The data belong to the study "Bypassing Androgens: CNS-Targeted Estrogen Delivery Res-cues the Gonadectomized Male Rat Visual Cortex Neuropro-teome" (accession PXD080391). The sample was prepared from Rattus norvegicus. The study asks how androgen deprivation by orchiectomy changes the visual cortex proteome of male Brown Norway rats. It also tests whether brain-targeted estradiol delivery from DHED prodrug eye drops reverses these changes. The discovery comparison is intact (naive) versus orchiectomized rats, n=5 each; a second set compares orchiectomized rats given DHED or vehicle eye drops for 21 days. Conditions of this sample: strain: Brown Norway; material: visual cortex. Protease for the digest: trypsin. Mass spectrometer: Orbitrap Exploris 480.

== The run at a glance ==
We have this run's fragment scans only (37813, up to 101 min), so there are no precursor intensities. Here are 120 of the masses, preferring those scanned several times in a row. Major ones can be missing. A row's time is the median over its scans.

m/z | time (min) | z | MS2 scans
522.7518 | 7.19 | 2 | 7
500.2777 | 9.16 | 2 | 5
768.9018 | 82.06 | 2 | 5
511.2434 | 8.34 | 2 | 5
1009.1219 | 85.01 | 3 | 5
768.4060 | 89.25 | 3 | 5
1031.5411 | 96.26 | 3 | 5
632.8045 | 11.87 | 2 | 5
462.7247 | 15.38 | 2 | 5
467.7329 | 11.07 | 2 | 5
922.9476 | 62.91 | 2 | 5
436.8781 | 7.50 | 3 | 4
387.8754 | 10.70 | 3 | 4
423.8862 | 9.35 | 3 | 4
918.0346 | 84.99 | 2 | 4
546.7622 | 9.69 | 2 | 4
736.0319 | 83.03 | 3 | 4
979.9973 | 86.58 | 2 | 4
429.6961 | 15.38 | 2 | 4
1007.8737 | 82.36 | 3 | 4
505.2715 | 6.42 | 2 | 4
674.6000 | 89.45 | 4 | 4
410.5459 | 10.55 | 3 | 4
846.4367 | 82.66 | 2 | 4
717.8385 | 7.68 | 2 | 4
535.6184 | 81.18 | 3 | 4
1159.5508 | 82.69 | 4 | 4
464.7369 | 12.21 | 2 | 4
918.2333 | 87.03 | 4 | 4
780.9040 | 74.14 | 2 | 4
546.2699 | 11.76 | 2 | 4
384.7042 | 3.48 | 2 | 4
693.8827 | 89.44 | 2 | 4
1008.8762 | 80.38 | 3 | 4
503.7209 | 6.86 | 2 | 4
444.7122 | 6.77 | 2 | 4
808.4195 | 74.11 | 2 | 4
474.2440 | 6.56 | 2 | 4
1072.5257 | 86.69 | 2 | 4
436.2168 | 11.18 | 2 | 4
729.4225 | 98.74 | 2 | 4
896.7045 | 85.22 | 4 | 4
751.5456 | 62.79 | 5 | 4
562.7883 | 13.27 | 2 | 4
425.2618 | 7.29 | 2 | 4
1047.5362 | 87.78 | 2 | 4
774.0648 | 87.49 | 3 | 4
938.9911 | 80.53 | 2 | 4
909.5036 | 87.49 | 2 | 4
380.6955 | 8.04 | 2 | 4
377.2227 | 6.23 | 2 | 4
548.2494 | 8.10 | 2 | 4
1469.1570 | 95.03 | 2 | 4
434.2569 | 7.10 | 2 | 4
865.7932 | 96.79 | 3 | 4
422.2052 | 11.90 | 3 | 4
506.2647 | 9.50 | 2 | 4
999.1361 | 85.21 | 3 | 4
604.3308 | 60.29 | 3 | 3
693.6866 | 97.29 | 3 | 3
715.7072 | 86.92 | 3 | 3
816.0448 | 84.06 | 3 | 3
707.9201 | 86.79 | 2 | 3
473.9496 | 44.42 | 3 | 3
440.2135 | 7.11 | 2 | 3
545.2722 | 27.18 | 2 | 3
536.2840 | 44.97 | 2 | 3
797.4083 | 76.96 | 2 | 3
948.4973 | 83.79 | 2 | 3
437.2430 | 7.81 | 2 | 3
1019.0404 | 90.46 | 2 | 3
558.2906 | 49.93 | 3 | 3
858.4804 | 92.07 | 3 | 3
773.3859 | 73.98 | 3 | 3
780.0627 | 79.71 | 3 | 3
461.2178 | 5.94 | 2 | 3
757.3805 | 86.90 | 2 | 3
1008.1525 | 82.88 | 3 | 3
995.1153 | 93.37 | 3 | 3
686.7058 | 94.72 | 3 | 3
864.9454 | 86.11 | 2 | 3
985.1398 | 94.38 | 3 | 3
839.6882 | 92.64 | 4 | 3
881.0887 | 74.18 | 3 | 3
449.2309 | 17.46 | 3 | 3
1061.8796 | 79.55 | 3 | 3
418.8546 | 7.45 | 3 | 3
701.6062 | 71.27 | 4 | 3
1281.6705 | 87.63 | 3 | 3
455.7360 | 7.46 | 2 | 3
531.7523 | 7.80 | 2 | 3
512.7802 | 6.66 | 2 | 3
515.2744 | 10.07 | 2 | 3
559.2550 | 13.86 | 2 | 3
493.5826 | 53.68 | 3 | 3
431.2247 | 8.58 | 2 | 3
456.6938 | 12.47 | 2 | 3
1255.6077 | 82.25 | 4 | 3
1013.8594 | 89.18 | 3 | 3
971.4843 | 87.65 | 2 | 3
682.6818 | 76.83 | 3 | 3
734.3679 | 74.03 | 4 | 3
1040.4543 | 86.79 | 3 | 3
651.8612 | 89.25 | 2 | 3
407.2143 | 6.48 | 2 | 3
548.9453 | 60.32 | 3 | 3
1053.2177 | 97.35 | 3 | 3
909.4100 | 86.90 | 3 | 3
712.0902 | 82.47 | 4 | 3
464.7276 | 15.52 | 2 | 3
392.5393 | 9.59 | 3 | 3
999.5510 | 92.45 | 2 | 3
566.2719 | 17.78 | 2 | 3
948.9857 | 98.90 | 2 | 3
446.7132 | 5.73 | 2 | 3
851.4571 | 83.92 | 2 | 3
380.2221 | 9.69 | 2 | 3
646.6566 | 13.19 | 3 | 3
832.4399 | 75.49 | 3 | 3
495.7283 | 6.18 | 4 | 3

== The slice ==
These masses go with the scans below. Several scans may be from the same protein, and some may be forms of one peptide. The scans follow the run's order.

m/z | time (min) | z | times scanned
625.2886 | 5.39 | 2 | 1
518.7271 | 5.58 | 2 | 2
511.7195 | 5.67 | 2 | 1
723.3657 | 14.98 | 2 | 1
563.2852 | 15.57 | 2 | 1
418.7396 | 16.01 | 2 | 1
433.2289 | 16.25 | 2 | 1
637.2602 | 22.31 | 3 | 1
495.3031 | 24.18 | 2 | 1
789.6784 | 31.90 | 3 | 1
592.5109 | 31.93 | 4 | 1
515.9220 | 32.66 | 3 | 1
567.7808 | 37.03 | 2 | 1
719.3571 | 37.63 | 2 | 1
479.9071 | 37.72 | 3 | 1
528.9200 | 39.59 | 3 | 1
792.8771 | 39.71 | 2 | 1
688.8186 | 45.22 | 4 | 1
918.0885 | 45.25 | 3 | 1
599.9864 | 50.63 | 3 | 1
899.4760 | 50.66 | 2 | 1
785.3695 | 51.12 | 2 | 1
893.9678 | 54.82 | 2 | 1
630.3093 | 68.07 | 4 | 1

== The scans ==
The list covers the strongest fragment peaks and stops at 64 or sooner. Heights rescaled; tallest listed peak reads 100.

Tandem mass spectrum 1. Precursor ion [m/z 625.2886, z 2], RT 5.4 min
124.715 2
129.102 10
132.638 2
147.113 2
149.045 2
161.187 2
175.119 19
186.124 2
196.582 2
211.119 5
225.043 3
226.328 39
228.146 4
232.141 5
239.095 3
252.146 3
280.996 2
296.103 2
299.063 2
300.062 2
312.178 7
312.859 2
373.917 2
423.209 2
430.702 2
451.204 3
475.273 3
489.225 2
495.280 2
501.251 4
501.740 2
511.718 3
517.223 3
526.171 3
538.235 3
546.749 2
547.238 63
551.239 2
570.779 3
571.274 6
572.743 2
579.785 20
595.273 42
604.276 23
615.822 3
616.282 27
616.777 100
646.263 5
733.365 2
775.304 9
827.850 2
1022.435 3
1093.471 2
Annotated peaks:
m/z 175.12: y1
m/z 232.14: y2
m/z 475.27: y4
m/z 733.37: y6
m/z 1022.44: y8
m/z 511.72: y8 2+
m/z 228.15: b2
m/z 517.22: b4
m/z 646.26: b5
m/z 775.30: b6
m/z 538.24: b9 2+
m/z 211.12: b2-NH3
m/z 489.23: a4
m/z 616.28: precursor-H2O 2+
m/z 616.78: precursor-NH3 2+
Leading candidate: ARC[+57.0215]EEESRGR [99%]
Protein: Alpha-internexin (Ina, P23565)

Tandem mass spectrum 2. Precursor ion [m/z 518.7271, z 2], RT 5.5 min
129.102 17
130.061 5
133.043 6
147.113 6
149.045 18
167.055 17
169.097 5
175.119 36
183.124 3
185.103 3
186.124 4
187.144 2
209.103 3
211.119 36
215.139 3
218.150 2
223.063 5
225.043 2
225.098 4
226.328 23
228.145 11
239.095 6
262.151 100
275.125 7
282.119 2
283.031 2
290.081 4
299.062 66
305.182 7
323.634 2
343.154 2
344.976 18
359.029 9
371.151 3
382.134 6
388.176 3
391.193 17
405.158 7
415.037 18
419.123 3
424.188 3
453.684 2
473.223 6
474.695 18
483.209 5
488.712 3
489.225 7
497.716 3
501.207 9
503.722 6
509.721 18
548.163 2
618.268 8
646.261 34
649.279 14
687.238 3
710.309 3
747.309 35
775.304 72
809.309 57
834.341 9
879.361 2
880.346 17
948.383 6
Against scan 1, the neutral mass is about 213.12 Da lighter. Shared peaks include scan 1's b2, b5, b6 and y1. Moved by the same mass, divided by the ion's charge: scan 1's y4 to 262.15 (y2 here), y8 to 809.31 (y6 here), y8 2+ to 405.16 (y6 2+ here).
Annotated peaks:
m/z 175.12: y1
m/z 262.15: y2
m/z 391.19: y3
m/z 649.28: y5
m/z 809.31: y6
m/z 405.16: y6 2+
m/z 483.21: y7 2+
m/z 228.15: b2
m/z 388.18: b3
m/z 646.26: b5
m/z 323.63: b5 2+
m/z 775.30: b6
m/z 948.38: y7-NH3
m/z 474.70: y7-NH3 2+
m/z 211.12: b2-NH3
m/z 371.15: b3-NH3
m/z 618.27: a5
m/z 747.31: a6
m/z 509.72: precursor-H2O 2+
m/z 290.08: internal-C[+57.0215]E
m/z 419.12: internal-C[+57.0215]EE
m/z 548.16: internal-C[+57.0215]EEE
m/z 133.04: imm. C(cam)
Leading candidate: ARC[+57.0215]EEESR [99%]
Protein: Alpha-internexin (Ina, P23565)

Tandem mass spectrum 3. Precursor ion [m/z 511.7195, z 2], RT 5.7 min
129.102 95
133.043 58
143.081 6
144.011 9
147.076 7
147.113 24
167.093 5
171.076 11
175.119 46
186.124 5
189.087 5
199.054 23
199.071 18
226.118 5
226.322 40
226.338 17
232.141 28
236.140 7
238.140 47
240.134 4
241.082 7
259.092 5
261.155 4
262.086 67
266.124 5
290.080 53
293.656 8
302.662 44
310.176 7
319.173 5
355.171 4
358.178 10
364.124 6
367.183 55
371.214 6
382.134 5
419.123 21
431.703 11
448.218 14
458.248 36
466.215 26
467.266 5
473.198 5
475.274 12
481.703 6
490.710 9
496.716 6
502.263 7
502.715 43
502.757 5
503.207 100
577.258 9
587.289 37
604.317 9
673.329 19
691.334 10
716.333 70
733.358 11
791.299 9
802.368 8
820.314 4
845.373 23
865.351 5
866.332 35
Relative to scan 1, the neutral mass is about 227.14 Da lighter. Shared peaks include that scan's y1, y2, y4 and y6. Shifted by that mass: that scan's b4 to 290.08 (b2 here), b5 to 419.12 (b3 here).
Annotated peaks:
m/z 175.12: y1
m/z 232.14: y2
m/z 475.27: y4
m/z 238.14: y4 2+
m/z 604.32: y5
m/z 302.66: y5 2+
m/z 733.36: y6
m/z 367.18: y6 2+
m/z 431.70: y7 2+
m/z 290.08: b2
m/z 419.12: b3
m/z 791.30: b6
m/z 371.21: y3-NH3
m/z 458.25: y4-NH3
m/z 587.29: y5-NH3
m/z 293.66: y5-H2O 2+
m/z 716.33: y6-NH3
m/z 358.18: y6-H2O 2+
m/z 845.37: y7-NH3
m/z 133.04: a1
m/z 262.09: a2
m/z 502.72: precursor-H2O 2+
m/z 503.21: precursor-NH3 2+
m/z 241.08: internal-EE-H2O
m/z 259.09: internal-EE
Leading candidate: C[+57.0215]EEESRGR [99%]
Protein: Alpha-internexin (Ina, P23565)

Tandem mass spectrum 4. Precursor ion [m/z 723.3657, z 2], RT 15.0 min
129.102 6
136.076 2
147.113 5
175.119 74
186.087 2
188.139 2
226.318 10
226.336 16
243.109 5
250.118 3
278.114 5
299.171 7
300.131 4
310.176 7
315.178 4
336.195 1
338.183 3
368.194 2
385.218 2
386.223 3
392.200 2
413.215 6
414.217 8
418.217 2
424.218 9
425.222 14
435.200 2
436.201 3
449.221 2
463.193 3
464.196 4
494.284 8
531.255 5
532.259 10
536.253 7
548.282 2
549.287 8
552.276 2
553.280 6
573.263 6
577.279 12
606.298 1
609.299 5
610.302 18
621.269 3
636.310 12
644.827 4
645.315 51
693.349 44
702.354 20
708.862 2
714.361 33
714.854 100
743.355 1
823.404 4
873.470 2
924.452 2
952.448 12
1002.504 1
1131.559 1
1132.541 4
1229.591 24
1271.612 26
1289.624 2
Annotated peaks:
m/z 175.12: y1
m/z 494.28: y3
m/z 873.47: y6
m/z 1002.50: y7
m/z 1131.56: y8
m/z 315.18: b3
m/z 573.26: b5
m/z 823.40: b7
m/z 952.45: b8
m/z 1271.61: b10
m/z 636.31: b10 2+
m/z 606.30: y4-NH3
m/z 743.36: y5-NH3
m/z 924.45: a8
m/z 714.36: precursor-H2O 2+
m/z 714.85: precursor-NH3 2+
m/z 136.08: imm. Y
Leading candidate: ASREEIHEYRR [99%]
Protein: Alpha-internexin (Ina, P23565)

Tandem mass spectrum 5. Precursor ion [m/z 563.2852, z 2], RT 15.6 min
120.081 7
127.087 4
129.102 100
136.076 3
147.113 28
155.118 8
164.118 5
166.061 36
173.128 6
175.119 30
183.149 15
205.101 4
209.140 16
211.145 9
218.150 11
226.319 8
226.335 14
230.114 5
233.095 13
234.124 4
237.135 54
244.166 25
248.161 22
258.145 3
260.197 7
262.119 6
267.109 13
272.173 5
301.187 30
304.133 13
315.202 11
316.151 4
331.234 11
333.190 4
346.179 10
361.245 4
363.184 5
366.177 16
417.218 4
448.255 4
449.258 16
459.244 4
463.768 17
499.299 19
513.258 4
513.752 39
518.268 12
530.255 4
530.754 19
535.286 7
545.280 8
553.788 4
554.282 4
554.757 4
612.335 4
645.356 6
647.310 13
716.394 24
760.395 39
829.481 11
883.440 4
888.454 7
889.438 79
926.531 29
Annotated peaks:
m/z 175.12: y1
m/z 417.22: y3
m/z 518.27: y4
m/z 647.31: y5
m/z 760.40: y6
m/z 889.44: y7
m/z 513.75: y8 2+
m/z 237.14: b2
m/z 366.18: b3
m/z 209.14: a2
m/z 554.28: precursor-H2O 2+
Leading candidate: VHQ[+0.9840]LETQNR [99%]
Protein: Alpha-internexin (Ina, P23565)

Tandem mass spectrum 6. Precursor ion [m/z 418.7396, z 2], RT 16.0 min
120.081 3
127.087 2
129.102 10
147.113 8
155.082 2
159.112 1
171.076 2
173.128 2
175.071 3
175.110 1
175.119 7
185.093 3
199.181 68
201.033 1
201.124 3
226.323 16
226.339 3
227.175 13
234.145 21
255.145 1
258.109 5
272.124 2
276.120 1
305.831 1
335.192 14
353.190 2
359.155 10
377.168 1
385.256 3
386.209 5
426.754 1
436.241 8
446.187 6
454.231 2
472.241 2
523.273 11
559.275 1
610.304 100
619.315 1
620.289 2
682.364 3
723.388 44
Annotated peaks:
m/z 147.11: y1
m/z 234.15: y2
m/z 335.19: y3
m/z 436.24: y4
m/z 523.27: y5
m/z 610.30: y6
m/z 723.39: y7
m/z 227.18: b2
m/z 129.10: y1-H2O
m/z 353.19: y7-H2O 2+
m/z 199.18: a2
m/z 173.13: internal-LS-CO
m/z 175.07: internal-SS
m/z 201.12: internal-LS
m/z 258.11: internal-SST-H2O
m/z 276.12: internal-SST
m/z 377.17: internal-SSTT
Leading candidate: ILSSTTSK [99%]
Protein: Alpha-internexin (Ina, P23565)

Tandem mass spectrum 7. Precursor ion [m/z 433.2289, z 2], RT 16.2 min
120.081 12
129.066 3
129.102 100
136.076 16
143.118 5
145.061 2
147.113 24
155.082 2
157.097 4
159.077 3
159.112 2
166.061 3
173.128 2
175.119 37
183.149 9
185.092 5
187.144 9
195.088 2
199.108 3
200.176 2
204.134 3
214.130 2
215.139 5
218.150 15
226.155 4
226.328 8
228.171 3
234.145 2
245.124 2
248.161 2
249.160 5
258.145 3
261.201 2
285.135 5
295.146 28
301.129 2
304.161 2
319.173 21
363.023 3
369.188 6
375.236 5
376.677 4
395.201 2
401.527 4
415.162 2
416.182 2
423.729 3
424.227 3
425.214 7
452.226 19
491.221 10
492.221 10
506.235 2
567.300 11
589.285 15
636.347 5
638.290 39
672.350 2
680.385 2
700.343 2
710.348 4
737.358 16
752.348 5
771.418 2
Annotated peaks:
m/z 175.12: y1
m/z 319.17: y3
m/z 491.22: y5
m/z 638.29: y6
m/z 737.36: y7
m/z 228.17: b2
m/z 375.24: b3
m/z 245.12: y2-NH3
m/z 200.18: a2
m/z 424.23: precursor-H2O 2+
m/z 120.08: imm. F
Leading candidate: KVFGDGSR [99%]
Protein: Alpha-internexin (Ina, P23565)

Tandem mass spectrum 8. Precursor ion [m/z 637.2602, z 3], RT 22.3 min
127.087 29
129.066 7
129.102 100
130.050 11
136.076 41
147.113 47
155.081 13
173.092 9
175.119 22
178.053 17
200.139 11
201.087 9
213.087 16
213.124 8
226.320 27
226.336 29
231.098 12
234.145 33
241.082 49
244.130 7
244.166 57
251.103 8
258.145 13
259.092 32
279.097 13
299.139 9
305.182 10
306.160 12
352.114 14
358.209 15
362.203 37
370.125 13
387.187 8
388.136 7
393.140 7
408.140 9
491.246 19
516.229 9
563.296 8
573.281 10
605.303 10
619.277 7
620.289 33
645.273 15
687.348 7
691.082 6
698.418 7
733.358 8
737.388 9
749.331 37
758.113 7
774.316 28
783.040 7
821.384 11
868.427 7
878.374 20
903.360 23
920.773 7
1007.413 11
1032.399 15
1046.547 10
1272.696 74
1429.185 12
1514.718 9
Annotated peaks:
m/z 147.11: y1
m/z 234.15: y2
m/z 305.18: y3
m/z 362.20: y4
m/z 491.25: y5
m/z 620.29: y6
m/z 749.33: y7
m/z 878.37: y8
m/z 1007.41: y9
m/z 258.15: b2
m/z 387.19: b3
m/z 516.23: b4
m/z 645.27: b5
m/z 774.32: b6
m/z 903.36: b7
m/z 1032.40: b8
m/z 129.10: y1-H2O
m/z 173.09: y4-NH3 2+
m/z 370.13: internal-EEE-H2O
m/z 388.14: internal-EEE
Leading candidate: KEEEEEEEEEEEGASK [99%]
Protein: a variant or close relative of Alpha-internexin (Ina, P23565)

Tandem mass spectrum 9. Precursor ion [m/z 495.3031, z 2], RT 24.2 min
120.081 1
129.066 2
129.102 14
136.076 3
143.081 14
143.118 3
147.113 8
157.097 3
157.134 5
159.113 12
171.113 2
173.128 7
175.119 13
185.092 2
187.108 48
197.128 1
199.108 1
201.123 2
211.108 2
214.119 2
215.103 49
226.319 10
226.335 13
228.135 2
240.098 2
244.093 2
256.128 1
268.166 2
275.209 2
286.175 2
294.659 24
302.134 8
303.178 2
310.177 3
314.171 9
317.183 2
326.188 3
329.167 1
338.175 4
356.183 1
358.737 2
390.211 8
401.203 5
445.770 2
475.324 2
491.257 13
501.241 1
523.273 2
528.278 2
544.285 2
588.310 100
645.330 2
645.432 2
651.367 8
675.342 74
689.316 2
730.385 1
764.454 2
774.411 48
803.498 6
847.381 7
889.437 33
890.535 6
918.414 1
Annotated peaks:
m/z 147.11: y1
m/z 275.21: y2
m/z 475.32: y4
m/z 645.43: y6
m/z 358.74: y7 2+
m/z 803.50: y8
m/z 890.54: y9
m/z 445.77: y9 2+
m/z 187.11: b2
m/z 129.10: y1-H2O
m/z 256.13: b3-H2O
m/z 159.11: a2
Leading candidate: VSSAGLSLKK [90%]
Protein: Alpha-internexin (Ina, P23565)
Probable second peptide in the scan: VDVSPTSQR, charge 2, m/z 494.76; its peaks: y1 175.12, b2 215.10, y2 303.18, b3 314.17, y3 390.21, b4 401.20, y4 491.26, y5 588.31, y6 675.34, y7 774.41, y8 889.44

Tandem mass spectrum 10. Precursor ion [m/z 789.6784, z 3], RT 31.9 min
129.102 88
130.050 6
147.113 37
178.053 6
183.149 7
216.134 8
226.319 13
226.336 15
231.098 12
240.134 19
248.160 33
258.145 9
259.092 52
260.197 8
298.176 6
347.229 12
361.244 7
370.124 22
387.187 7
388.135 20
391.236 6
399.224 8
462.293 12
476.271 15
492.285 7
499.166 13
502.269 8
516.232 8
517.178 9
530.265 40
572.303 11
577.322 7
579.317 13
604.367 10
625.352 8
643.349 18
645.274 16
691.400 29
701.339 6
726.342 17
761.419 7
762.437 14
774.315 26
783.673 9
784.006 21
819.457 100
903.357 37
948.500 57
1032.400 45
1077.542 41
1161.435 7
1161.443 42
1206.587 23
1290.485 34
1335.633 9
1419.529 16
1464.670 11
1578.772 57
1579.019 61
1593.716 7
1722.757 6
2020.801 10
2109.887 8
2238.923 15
Relative to scan 8, this peptide measures about 457.25 Da heavier. Shared peaks include that scan's b2, b3, b4, b5, b6, b7, b8 and y1. Moved by the same mass: that scan's y2 to 691.40 (y6 here), y3 to 762.44 (y7 here), y4 to 819.46 (y8 here), y5 to 948.50 (y9 here), y6 to 1077.54 (y10 here).
Annotated peaks:
m/z 147.11: y1
m/z 248.16: y2
m/z 347.23: y3
m/z 476.27: y4
m/z 604.37: y5
m/z 691.40: y6
m/z 762.44: y7
m/z 819.46: y8
m/z 948.50: y9
m/z 1077.54: y10
m/z 1206.59: y11
m/z 1335.63: y12
m/z 1464.67: y13
m/z 1593.72: y14
m/z 1722.76: y15
m/z 2109.89: y18
m/z 2238.92: y19
m/z 258.15: b2
m/z 387.19: b3
m/z 516.23: b4
m/z 645.27: b5
m/z 774.32: b6
m/z 903.36: b7
m/z 1032.40: b8
m/z 1161.44: b9
m/z 1290.49: b10
m/z 1419.53: b11
m/z 2020.80: b17
m/z 129.10: y1-H2O
m/z 530.27: y10-H2O 2+
m/z 240.13: b2-H2O
m/z 783.67: precursor-H2O 3+
m/z 784.01: precursor-NH3 3+
m/z 216.13: internal-SK
m/z 231.10: internal-EE-CO
m/z 259.09: internal-EE
m/z 370.12: internal-EEE-H2O
m/z 388.14: internal-EEE
m/z 517.18: internal-EEEE
Leading candidate: KEEEEEEEEEEEGASKEVTK [99%]
Protein: a variant or close relative of Alpha-internexin (Ina, P23565)

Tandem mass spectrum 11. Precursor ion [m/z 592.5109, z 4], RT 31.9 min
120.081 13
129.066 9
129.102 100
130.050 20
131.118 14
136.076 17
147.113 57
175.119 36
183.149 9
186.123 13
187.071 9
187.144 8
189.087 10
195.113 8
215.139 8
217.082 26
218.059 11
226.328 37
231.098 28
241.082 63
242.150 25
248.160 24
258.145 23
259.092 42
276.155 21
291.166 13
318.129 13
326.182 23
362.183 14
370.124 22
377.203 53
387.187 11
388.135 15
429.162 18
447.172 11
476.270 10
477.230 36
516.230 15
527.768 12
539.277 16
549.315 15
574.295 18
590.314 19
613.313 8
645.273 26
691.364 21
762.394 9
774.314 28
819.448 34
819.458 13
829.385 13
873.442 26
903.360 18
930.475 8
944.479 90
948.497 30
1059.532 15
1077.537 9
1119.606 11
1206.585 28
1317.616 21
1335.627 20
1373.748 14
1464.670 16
Same neutral mass as scan 10, at another charge and at about the same time. Recurring here: that scan's y2, y4, y8, y9, y10, y11, y12 and y13.
Annotated peaks:
m/z 147.11: y1
m/z 248.16: y2
m/z 476.27: y4
m/z 819.46: y8
m/z 948.50: y9
m/z 1077.54: y10
m/z 539.28: y10 2+
m/z 1206.59: y11
m/z 1335.63: y12
m/z 1464.67: y13
m/z 258.15: b2
m/z 387.19: b3
m/z 516.23: b4
m/z 645.27: b5
m/z 774.31: b6
m/z 903.36: b7
m/z 129.10: y1-H2O
m/z 1059.53: y10-H2O
m/z 1317.62: y12-H2O
m/z 370.12: internal-EEE-H2O
m/z 388.14: internal-EEE
Leading candidate: KEEEEEEEEEEEGASKEVTK [99%]
Protein: a variant or close relative of Alpha-internexin (Ina, P23565)

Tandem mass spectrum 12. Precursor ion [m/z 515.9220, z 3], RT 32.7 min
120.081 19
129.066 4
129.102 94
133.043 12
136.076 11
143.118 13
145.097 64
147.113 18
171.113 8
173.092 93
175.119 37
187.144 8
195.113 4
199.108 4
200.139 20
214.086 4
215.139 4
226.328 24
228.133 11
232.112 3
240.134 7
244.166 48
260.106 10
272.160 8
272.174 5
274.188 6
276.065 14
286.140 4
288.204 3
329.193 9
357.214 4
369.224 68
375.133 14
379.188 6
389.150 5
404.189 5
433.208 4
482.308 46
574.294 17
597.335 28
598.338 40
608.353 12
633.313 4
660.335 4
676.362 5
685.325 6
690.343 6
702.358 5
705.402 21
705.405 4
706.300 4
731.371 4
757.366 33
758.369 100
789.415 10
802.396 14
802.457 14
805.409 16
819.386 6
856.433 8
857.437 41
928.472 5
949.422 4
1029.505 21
Annotated peaks:
m/z 175.12: y1
m/z 404.19: y3
m/z 574.29: y5
m/z 702.36: y6
m/z 685.33: y6-NH3
Leading candidate: TN[+0.9840]EKEQLQGLNDR [30%]; or TNEKEQ[+0.9840]LQGLNDR [5%]
The site of the modification is ambiguous.
Protein: Alpha-internexin (Ina, P23565), if the peptide is right

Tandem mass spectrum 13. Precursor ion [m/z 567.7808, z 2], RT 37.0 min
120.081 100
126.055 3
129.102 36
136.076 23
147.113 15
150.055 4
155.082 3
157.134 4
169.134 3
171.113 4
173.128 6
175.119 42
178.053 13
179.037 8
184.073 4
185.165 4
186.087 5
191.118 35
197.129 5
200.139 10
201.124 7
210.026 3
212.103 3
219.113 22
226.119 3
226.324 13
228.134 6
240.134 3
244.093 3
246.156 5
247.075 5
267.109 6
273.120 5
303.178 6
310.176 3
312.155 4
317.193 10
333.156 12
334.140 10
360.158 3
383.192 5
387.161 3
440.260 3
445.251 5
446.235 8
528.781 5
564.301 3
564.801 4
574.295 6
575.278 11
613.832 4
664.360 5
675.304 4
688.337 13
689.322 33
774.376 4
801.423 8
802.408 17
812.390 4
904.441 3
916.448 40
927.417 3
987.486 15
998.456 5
Annotated peaks:
m/z 175.12: y1
m/z 246.16: y2
m/z 317.19: y3
m/z 445.25: y4
m/z 574.30: y5
m/z 689.32: y6
m/z 802.41: y7
m/z 916.45: y8
m/z 987.49: y9
m/z 219.11: b2
m/z 333.16: b3
m/z 446.24: b4
m/z 191.12: a2
m/z 186.09: internal-AN
m/z 200.14: internal-NL-CO
m/z 228.13: internal-NL
m/z 120.08: imm. F
Leading candidate: FANLN[+0.9840]EQAAR [80%]; or FAN[+0.9840]LNEQAAR [10%]
The site of the modification is ambiguous.
Protein: Alpha-internexin (Ina, P23565)

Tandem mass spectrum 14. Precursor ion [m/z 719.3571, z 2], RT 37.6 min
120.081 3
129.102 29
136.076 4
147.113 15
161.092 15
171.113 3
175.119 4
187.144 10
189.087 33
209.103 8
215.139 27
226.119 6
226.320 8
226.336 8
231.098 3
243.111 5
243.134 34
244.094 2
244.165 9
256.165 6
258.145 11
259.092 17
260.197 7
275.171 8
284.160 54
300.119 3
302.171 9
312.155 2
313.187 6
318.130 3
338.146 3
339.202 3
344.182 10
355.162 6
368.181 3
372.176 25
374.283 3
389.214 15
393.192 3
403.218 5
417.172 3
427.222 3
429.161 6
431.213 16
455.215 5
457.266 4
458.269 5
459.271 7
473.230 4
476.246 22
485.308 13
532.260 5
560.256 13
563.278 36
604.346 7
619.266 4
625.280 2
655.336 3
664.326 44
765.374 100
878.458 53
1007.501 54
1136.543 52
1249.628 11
Annotated peaks:
m/z 147.11: y1
m/z 275.17: y2
m/z 389.21: y3
m/z 476.25: y4
m/z 563.28: y5
m/z 664.33: y6
m/z 765.37: y7
m/z 878.46: y8
m/z 1007.50: y9
m/z 1136.54: y10
m/z 1249.63: y11
m/z 189.09: b2
m/z 302.17: b3
m/z 431.21: b4
m/z 560.26: b5
m/z 129.10: y1-H2O
m/z 258.15: y2-NH3
m/z 284.16: b3-H2O
m/z 655.34: b6-H2O
m/z 161.09: a2
m/z 403.22: a4
m/z 532.26: a5
m/z 187.14: internal-TI-CO
m/z 215.14: internal-TI
m/z 231.10: internal-EE-CO
m/z 243.11: internal-NQ
m/z 243.13: internal-IE
m/z 259.09: internal-EE
m/z 344.18: internal-TIE
m/z 372.18: internal-IEE
m/z 417.17: internal-SSNQ
Leading candidate: STIEEITTSSNQK [99%]
Protein: a variant or close relative of Alpha-internexin (Ina, P23565)

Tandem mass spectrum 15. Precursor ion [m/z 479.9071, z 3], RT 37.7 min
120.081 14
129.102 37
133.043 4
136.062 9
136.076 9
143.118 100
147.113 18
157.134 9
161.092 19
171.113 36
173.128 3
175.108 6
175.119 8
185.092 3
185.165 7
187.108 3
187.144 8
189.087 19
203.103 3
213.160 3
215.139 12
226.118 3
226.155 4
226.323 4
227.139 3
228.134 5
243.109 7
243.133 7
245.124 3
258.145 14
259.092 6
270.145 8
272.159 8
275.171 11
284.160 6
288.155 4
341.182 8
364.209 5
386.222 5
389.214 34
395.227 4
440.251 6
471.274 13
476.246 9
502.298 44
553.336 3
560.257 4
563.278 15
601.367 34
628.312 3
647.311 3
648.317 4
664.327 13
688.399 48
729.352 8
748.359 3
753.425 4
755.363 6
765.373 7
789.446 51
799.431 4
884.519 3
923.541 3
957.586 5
Same neutral mass as scan 14, in a different charge state and at about the same time. The peaks in common include that scan's b5, y1, y2, y3, y4, y5, y6 and y7.
Annotated peaks:
m/z 147.11: y1
m/z 275.17: y2
m/z 389.21: y3
m/z 476.25: y4
m/z 563.28: y5
m/z 664.33: y6
m/z 765.37: y7
m/z 189.09: b2
m/z 560.26: b5
m/z 129.10: y1-H2O
m/z 258.15: y2-NH3
m/z 284.16: b3-H2O
m/z 161.09: a2
Leading candidate: STIEEITTSSNQK [99%]
Protein: a variant or close relative of Alpha-internexin (Ina, P23565)
Probable second peptide in the scan: GLTSVINQK, charge 2, m/z 480.28; its peaks: b2 171.11, b3 272.16, y4 502.30, y5 601.37, y6 688.40, y7 789.45

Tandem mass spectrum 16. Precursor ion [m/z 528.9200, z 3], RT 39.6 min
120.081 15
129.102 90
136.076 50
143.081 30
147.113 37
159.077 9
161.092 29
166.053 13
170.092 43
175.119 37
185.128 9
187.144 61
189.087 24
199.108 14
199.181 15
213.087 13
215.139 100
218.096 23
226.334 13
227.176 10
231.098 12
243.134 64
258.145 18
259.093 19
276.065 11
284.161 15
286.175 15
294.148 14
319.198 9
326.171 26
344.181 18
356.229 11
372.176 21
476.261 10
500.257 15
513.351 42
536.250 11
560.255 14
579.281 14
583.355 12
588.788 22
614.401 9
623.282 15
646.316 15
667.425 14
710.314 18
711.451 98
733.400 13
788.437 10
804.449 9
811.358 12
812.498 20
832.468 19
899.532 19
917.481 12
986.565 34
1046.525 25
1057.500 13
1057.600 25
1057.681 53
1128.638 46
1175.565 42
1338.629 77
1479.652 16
Against scan 14, the neutral mass is about 147.04 Da heavier. Shared peaks include that scan's b2 and b5. Shifted by that mass: that scan's y1 to 294.15 (y2 here), y3 to 536.25 (y4 here), y4 to 623.28 (y5 here), y5 to 710.31 (y6 here), y6 to 811.36 (y7 here).
Annotated peaks:
m/z 166.05: y1
m/z 294.15: y2
m/z 536.25: y4
m/z 623.28: y5
m/z 710.31: y6
m/z 811.36: y7
m/z 189.09: b2
m/z 560.26: b5
m/z 646.32: y6-CH4SO
m/z 284.16: b3-H2O
m/z 161.09: a2
Leading candidate: STIEEITTSSNQKM[+15.9949] [90%]
Protein: a variant or close relative of Alpha-internexin (Ina, P23565)
Probable second peptide in the scan: IETIAASSTPTPIRK, charge 3, m/z 528.97; its peaks: y1 147.11, b2 243.13, b3 344.18, y4 513.35, y5 614.40, y6 711.45, y7 812.50, y8 899.53, y9 986.57, y10 1057.60, y11 1128.64

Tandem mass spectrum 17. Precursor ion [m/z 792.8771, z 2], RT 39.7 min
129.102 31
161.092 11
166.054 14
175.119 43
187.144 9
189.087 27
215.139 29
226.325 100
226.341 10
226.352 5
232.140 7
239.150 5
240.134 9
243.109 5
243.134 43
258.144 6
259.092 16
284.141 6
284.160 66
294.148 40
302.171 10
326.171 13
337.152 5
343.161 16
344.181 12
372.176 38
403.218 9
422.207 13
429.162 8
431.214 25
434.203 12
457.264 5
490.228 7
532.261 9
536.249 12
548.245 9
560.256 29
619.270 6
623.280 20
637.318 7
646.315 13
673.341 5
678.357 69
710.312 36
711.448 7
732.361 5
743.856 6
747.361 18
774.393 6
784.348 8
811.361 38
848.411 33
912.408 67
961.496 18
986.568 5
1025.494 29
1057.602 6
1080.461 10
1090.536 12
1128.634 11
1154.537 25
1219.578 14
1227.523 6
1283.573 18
Same neutral mass as scan 16, in a different charge state and at about the same time. The peaks in common include that scan's b2, b5, y1, y2, y4, y5, y6 and y7.
Annotated peaks:
m/z 166.05: y1
m/z 294.15: y2
m/z 422.21: y3
m/z 536.25: y4
m/z 623.28: y5
m/z 710.31: y6
m/z 811.36: y7
m/z 912.41: y8
m/z 1025.49: y9
m/z 1154.54: y10
m/z 1283.57: y11
m/z 189.09: b2
m/z 302.17: b3
m/z 431.21: b4
m/z 560.26: b5
m/z 673.34: b6
m/z 774.39: b7
m/z 646.32: y6-CH4SO
m/z 747.36: y7-CH4SO
m/z 848.41: y8-CH4SO
m/z 961.50: y9-CH4SO
m/z 1090.54: y10-CH4SO
m/z 1219.58: y11-CH4SO
m/z 284.16: b3-H2O
m/z 161.09: a2
m/z 403.22: a4
m/z 532.26: a5
m/z 187.14: internal-TI-CO
m/z 215.14: internal-TI
m/z 243.11: internal-NQ
m/z 243.13: internal-IE
m/z 259.09: internal-EE
m/z 326.17: internal-TIE-H2O
m/z 344.18: internal-TIE
m/z 372.18: internal-IEE
Leading candidate: STIEEITTSSNQKM[+15.9949] [99%]
Protein: a variant or close relative of Alpha-internexin (Ina, P23565)

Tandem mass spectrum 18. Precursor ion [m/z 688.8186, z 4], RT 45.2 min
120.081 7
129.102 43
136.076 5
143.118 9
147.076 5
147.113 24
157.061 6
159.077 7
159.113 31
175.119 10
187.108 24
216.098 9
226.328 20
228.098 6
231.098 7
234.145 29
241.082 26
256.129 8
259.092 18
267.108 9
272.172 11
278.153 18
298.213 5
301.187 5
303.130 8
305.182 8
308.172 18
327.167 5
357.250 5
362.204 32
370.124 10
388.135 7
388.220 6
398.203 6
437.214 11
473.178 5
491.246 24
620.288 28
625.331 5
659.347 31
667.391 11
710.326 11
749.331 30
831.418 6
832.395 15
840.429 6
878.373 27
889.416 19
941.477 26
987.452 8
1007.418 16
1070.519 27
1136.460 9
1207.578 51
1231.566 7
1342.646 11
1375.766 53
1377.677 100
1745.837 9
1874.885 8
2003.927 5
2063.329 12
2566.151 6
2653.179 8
Relative to scan 8, the neutral mass is about 842.49 Da heavier. The peaks in common include scan 8's y2, y3, y4, y5, y6, y7, y8 and y9. Shifted by that mass: that scan's b7 to 1745.84 (b16 here), b8 to 1874.89 (b17 here).
Annotated peaks:
m/z 147.11: y1
m/z 234.15: y2
m/z 305.18: y3
m/z 362.20: y4
m/z 491.25: y5
m/z 620.29: y6
m/z 749.33: y7
m/z 878.37: y8
m/z 1007.42: y9
m/z 1136.46: y10
m/z 2566.15: y23
m/z 2653.18: y24
m/z 187.11: b2
m/z 1745.84: b16
m/z 1874.89: b17
m/z 2003.93: b18
m/z 129.10: y1-H2O
m/z 256.13: b3-H2O
m/z 327.17: b4-H2O
m/z 159.11: a2
m/z 216.10: internal-SAG
m/z 303.13: internal-SSAG
m/z 370.12: internal-EEE-H2O
m/z 388.14: internal-EEE
Leading candidate: VSSAGLSLKKEEEEEEEEEEEGASK [99%]
Protein: a variant or close relative of Alpha-internexin (Ina, P23565)
Probable second peptide in the scan: GIHETTFNSIMK, charge 2, m/z 689.34; its peaks: y2 278.15, b3 308.17, b4 437.21, y7 840.43, y8 941.48, b9 987.45, y9 1070.52, y10 1207.58

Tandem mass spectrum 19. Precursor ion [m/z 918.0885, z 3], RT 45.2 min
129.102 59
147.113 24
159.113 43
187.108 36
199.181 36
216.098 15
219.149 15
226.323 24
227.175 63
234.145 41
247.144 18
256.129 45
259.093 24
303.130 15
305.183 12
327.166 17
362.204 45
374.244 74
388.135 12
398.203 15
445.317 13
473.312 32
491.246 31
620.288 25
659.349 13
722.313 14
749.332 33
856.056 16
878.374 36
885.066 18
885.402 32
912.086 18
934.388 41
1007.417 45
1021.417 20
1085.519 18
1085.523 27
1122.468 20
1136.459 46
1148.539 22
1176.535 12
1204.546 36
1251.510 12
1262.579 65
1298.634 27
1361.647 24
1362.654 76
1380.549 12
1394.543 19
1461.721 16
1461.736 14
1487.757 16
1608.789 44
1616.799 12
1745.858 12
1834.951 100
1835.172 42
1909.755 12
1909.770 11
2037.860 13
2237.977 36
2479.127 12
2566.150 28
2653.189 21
Same neutral mass as scan 18, at another charge and at about the same time. Shared peaks include that scan's y5, y6, y7, y8, y9, y10, y23 and y24.
Annotated peaks:
m/z 147.11: y1
m/z 234.15: y2
m/z 305.18: y3
m/z 362.20: y4
m/z 491.25: y5
m/z 620.29: y6
m/z 749.33: y7
m/z 878.37: y8
m/z 1007.42: y9
m/z 1136.46: y10
m/z 1394.54: y12
m/z 1909.77: y16
m/z 2037.86: y17
m/z 2237.98: y19
m/z 1204.55: y21 2+
m/z 2479.13: y22
m/z 2566.15: y23
m/z 856.06: y23 3+
m/z 2653.19: y24
m/z 885.07: y24 3+
m/z 187.11: b2
m/z 1487.76: b14
m/z 1616.80: b15
m/z 1745.86: b16
m/z 129.10: y1-H2O
m/z 256.13: b3-H2O
m/z 327.17: b4-H2O
m/z 159.11: a2
m/z 912.09: precursor-H2O 3+
m/z 216.10: internal-SAG
m/z 303.13: internal-SSAG
m/z 388.14: internal-EEE
m/z 885.40: y24 3+ 13C
Leading candidate: VSSAGLSLKKEEEEEEEEEEEGASK [99%]
Protein: a variant or close relative of Alpha-internexin (Ina, P23565)

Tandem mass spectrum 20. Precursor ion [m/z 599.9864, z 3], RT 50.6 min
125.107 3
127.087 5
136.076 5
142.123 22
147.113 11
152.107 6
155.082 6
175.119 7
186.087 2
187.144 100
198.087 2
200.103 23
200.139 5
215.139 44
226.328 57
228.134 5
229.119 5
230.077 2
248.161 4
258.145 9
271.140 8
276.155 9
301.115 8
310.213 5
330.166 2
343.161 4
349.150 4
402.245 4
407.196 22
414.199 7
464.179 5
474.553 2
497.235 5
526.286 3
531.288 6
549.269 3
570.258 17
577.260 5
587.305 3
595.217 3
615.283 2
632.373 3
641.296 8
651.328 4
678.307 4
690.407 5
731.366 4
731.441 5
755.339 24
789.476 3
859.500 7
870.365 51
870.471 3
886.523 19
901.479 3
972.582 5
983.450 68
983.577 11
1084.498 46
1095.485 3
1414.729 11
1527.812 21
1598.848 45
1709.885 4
Annotated peaks:
m/z 175.12: y1
m/z 402.25: y3
m/z 531.29: y4
m/z 731.37: y6
m/z 901.48: y8
m/z 651.33: y11 2+
m/z 1414.73: y12
m/z 1527.81: y13
m/z 1598.85: y14
m/z 200.10: b2
m/z 271.14: b3
m/z 1709.89: y15-NH3
Leading candidate: AQALLERDGLAEEVQR [99%]
Protein: Alpha-internexin (Ina, P23565)

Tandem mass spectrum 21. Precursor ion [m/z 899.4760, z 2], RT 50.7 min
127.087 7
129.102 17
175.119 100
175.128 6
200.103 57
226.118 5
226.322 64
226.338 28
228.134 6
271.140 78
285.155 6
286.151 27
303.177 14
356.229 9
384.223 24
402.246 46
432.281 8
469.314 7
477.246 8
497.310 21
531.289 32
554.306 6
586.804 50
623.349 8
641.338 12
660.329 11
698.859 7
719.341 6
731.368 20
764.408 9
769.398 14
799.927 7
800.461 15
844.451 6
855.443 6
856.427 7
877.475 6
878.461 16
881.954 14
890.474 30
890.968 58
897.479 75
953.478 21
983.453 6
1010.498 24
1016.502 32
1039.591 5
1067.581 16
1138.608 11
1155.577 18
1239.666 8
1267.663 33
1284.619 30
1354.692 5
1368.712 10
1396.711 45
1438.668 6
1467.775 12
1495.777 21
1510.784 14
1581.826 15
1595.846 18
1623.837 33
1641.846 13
The same neutral mass as scan 20, at another charge and at about the same time. Shared peaks include scan 20's b2, b3, y1, y3, y4 and y6.
Annotated peaks:
m/z 175.12: y1
m/z 303.18: y2
m/z 402.25: y3
m/z 531.29: y4
m/z 660.33: y5
m/z 731.37: y6
m/z 844.45: y7
m/z 1016.50: y9
m/z 586.80: y10 2+
m/z 764.41: y13 2+
m/z 799.93: y14 2+
m/z 200.10: b2
m/z 271.14: b3
m/z 384.22: b4
m/z 497.31: b5
m/z 897.48: b8
m/z 1067.58: b10
m/z 1267.66: b12
m/z 1396.71: b13
m/z 698.86: b13 2+
m/z 1495.78: b14
m/z 1623.84: b15
m/z 286.15: y2-NH3
m/z 1155.58: y10-NH3
m/z 1284.62: y11-NH3
m/z 1510.78: y13-NH3
m/z 1581.83: y14-NH3
m/z 855.44: y15-NH3 2+
m/z 356.23: a4
m/z 469.31: a5
m/z 1039.59: a10
m/z 1239.67: a12
m/z 1368.71: a13
m/z 1467.78: a14
m/z 1595.85: a15
m/z 890.47: precursor-H2O 2+
m/z 890.97: precursor-NH3 2+
m/z 228.13: internal-VQ
Leading candidate: AQALLERDGLAEEVQR [99%]
Protein: Alpha-internexin (Ina, P23565)

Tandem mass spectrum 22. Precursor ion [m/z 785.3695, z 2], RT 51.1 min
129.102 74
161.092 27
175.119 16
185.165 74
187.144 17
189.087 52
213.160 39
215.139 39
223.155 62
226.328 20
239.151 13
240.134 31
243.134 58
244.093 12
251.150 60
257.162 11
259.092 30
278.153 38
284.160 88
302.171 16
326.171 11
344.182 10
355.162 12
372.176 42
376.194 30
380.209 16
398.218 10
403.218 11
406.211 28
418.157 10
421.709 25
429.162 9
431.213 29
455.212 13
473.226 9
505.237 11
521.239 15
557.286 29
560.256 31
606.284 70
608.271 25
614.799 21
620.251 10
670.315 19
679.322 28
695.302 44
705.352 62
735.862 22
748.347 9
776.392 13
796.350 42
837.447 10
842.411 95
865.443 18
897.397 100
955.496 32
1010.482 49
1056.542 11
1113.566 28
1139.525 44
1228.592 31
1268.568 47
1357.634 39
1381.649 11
Compared with scan 16, this peptide measures about 15.01 Da lighter. Shared peaks include that scan's b2 and b5. Moved by the same mass: that scan's y4 to 521.24, y5 to 608.27, y6 to 695.30, y7 to 796.35.
Annotated peaks:
m/z 278.15: y2
m/z 406.21: y3
m/z 521.24: y4
m/z 608.27: y5
m/z 695.30: y6
m/z 796.35: y7
m/z 897.40: y8
m/z 1010.48: y9
m/z 1139.53: y10
m/z 1268.57: y11
m/z 1381.65: y12
m/z 189.09: b2
m/z 302.17: b3
m/z 431.21: b4
m/z 560.26: b5
m/z 284.16: b3-H2O
m/z 161.09: a2
m/z 403.22: a4
m/z 326.17: internal-TIE-H2O
m/z 344.18: internal-TIE
m/z 372.18: internal-IEE
m/z 418.16: internal-SSN[+0.9840]Q
m/z 473.23: internal-TIEE
Leading candidate: STIEEITTSSN[+0.9840]QKM [95%]
Protein: a variant or close relative of Alpha-internexin (Ina, P23565)

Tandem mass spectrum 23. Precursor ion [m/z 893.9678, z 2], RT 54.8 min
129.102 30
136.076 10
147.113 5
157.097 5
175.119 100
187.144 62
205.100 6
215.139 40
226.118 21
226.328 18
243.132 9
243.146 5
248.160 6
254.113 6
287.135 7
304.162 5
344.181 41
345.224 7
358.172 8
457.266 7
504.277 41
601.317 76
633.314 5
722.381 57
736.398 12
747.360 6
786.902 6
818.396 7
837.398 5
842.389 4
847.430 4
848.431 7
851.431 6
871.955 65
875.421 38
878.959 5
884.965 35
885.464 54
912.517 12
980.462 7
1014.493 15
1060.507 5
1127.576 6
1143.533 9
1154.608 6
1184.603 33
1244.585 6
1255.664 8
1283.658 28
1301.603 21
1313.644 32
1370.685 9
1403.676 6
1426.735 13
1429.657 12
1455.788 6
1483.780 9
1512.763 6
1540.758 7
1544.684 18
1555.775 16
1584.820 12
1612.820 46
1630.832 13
Annotated peaks:
m/z 175.12: y1
m/z 304.16: y2
m/z 504.28: y4
m/z 633.31: y5
m/z 747.36: y6
m/z 818.40: y7
m/z 875.42: y8
m/z 601.32: y11 2+
m/z 722.38: y13 2+
m/z 786.90: y14 2+
m/z 215.14: b2
m/z 344.18: b3
m/z 457.27: b4
m/z 912.52: b8
m/z 1154.61: b11
m/z 1283.66: b12
m/z 1370.69: b13
m/z 1483.78: b14
m/z 1612.82: b15
m/z 287.14: y2-NH3
m/z 1014.49: y9-NH3
m/z 1127.58: y10-NH3
m/z 1184.60: y11-NH3
m/z 1313.64: y12-NH3
m/z 1426.74: y13-NH3
m/z 1555.78: y14-NH3
m/z 187.14: a2
m/z 1255.66: a12
m/z 1455.79: a14
m/z 1584.82: a15
m/z 884.97: precursor-H2O 2+
m/z 243.13: internal-IE
m/z 885.46: precursor-H2O 2+ 13C
Leading candidate: TIEIEGLRGANESLER [99%]
Protein: Alpha-internexin (Ina, P23565)

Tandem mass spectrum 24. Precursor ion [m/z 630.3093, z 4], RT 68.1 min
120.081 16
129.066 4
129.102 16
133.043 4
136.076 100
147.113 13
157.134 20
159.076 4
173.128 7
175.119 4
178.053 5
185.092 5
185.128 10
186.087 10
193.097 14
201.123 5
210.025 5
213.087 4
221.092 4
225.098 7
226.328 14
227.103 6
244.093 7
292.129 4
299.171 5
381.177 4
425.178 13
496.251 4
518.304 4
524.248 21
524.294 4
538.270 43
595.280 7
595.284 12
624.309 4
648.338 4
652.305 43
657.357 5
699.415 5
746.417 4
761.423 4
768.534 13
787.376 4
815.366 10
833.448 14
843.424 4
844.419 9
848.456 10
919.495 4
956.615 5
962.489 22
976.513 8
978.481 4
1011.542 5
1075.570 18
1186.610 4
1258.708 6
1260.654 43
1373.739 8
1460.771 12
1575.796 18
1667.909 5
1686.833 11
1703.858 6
Annotated peaks:
m/z 147.11: y1
m/z 518.30: y4
m/z 746.42: y6
m/z 833.45: y7
m/z 962.49: y8
m/z 1075.57: y9
m/z 1260.65: y11
m/z 1373.74: y12
m/z 1460.77: y13
m/z 1575.80: y14
m/z 1703.86: y15
m/z 225.10: b2
m/z 425.18: b4
m/z 524.25: b5
m/z 595.28: b6
m/z 652.31: b7
m/z 815.37: b8
m/z 129.10: y1-H2O
m/z 1186.61: y10-NH3
m/z 1686.83: y15-NH3
m/z 843.42: y15-H2O 2+
m/z 496.25: a5
m/z 624.31: a7
m/z 787.38: a8
m/z 129.07: internal-AG
m/z 159.08: internal-SA
m/z 173.13: internal-SI-CO
m/z 186.09: internal-GQ
m/z 193.10: internal-GY-CO
m/z 201.12: internal-SI
m/z 221.09: internal-GY
m/z 244.09: internal-QD
m/z 292.13: internal-YQ
m/z 299.17: internal-IGQ
m/z 136.08: imm. Y
Leading candidate: HSAEVAGYQDSIGQLESDLRNTK [99%]
Protein: Alpha-internexin (Ina, P23565)

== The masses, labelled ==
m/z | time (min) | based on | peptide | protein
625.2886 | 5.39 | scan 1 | ARC[+57.0215]EEESRGR | Ina
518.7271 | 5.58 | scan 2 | ARC[+57.0215]EEESR | Ina
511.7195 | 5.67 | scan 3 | C[+57.0215]EEESRGR | Ina
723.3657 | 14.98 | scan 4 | ASREEIHEYRR | Ina
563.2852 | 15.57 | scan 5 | VHQ[+0.9840]LETQNR | Ina
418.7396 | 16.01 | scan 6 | ILSSTTSK | Ina
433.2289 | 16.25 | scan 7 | KVFGDGSR | Ina
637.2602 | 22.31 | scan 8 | KEEEEEEEEEEEGASK | a variant or close relative of Ina
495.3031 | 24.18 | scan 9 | VSSAGLSLKK | Ina
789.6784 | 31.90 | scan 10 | KEEEEEEEEEEEGASKEVTK | a variant or close relative of Ina
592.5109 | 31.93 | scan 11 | KEEEEEEEEEEEGASKEVTK | a variant or close relative of Ina
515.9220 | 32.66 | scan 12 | TN[+0.9840]EKEQLQGLNDR (only a guess) | Ina, if the peptide is right
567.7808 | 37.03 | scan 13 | FANLN[+0.9840]EQAAR (site uncertain) | Ina
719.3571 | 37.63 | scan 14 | STIEEITTSSNQK | a variant or close relative of Ina
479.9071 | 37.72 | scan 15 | STIEEITTSSNQK | a variant or close relative of Ina
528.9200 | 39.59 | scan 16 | STIEEITTSSNQKM[+15.9949] | a variant or close relative of Ina
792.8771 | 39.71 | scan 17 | STIEEITTSSNQKM[+15.9949] | a variant or close relative of Ina
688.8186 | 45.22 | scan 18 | VSSAGLSLKKEEEEEEEEEEEGASK | a variant or close relative of Ina
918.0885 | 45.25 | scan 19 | VSSAGLSLKKEEEEEEEEEEEGASK | a variant or close relative of Ina
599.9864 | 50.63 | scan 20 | AQALLERDGLAEEVQR | Ina
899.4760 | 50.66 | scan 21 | AQALLERDGLAEEVQR | Ina
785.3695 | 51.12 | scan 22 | STIEEITTSSN[+0.9840]QKM | a variant or close relative of Ina
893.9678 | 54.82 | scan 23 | TIEIEGLRGANESLER | Ina
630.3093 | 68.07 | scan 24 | HSAEVAGYQDSIGQLESDLRNTK | Ina

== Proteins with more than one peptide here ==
- Scans 1, 2, 3, 4, 5, 6, 7, 8, 9, 10, 11, 13, 14, 15, 16, 17, 18, 19, 20, 21, 22, 23 and 24: 17 peptides of Alpha-internexin (Ina, P23565) or of its close relatives. Scan 12 may belong here too.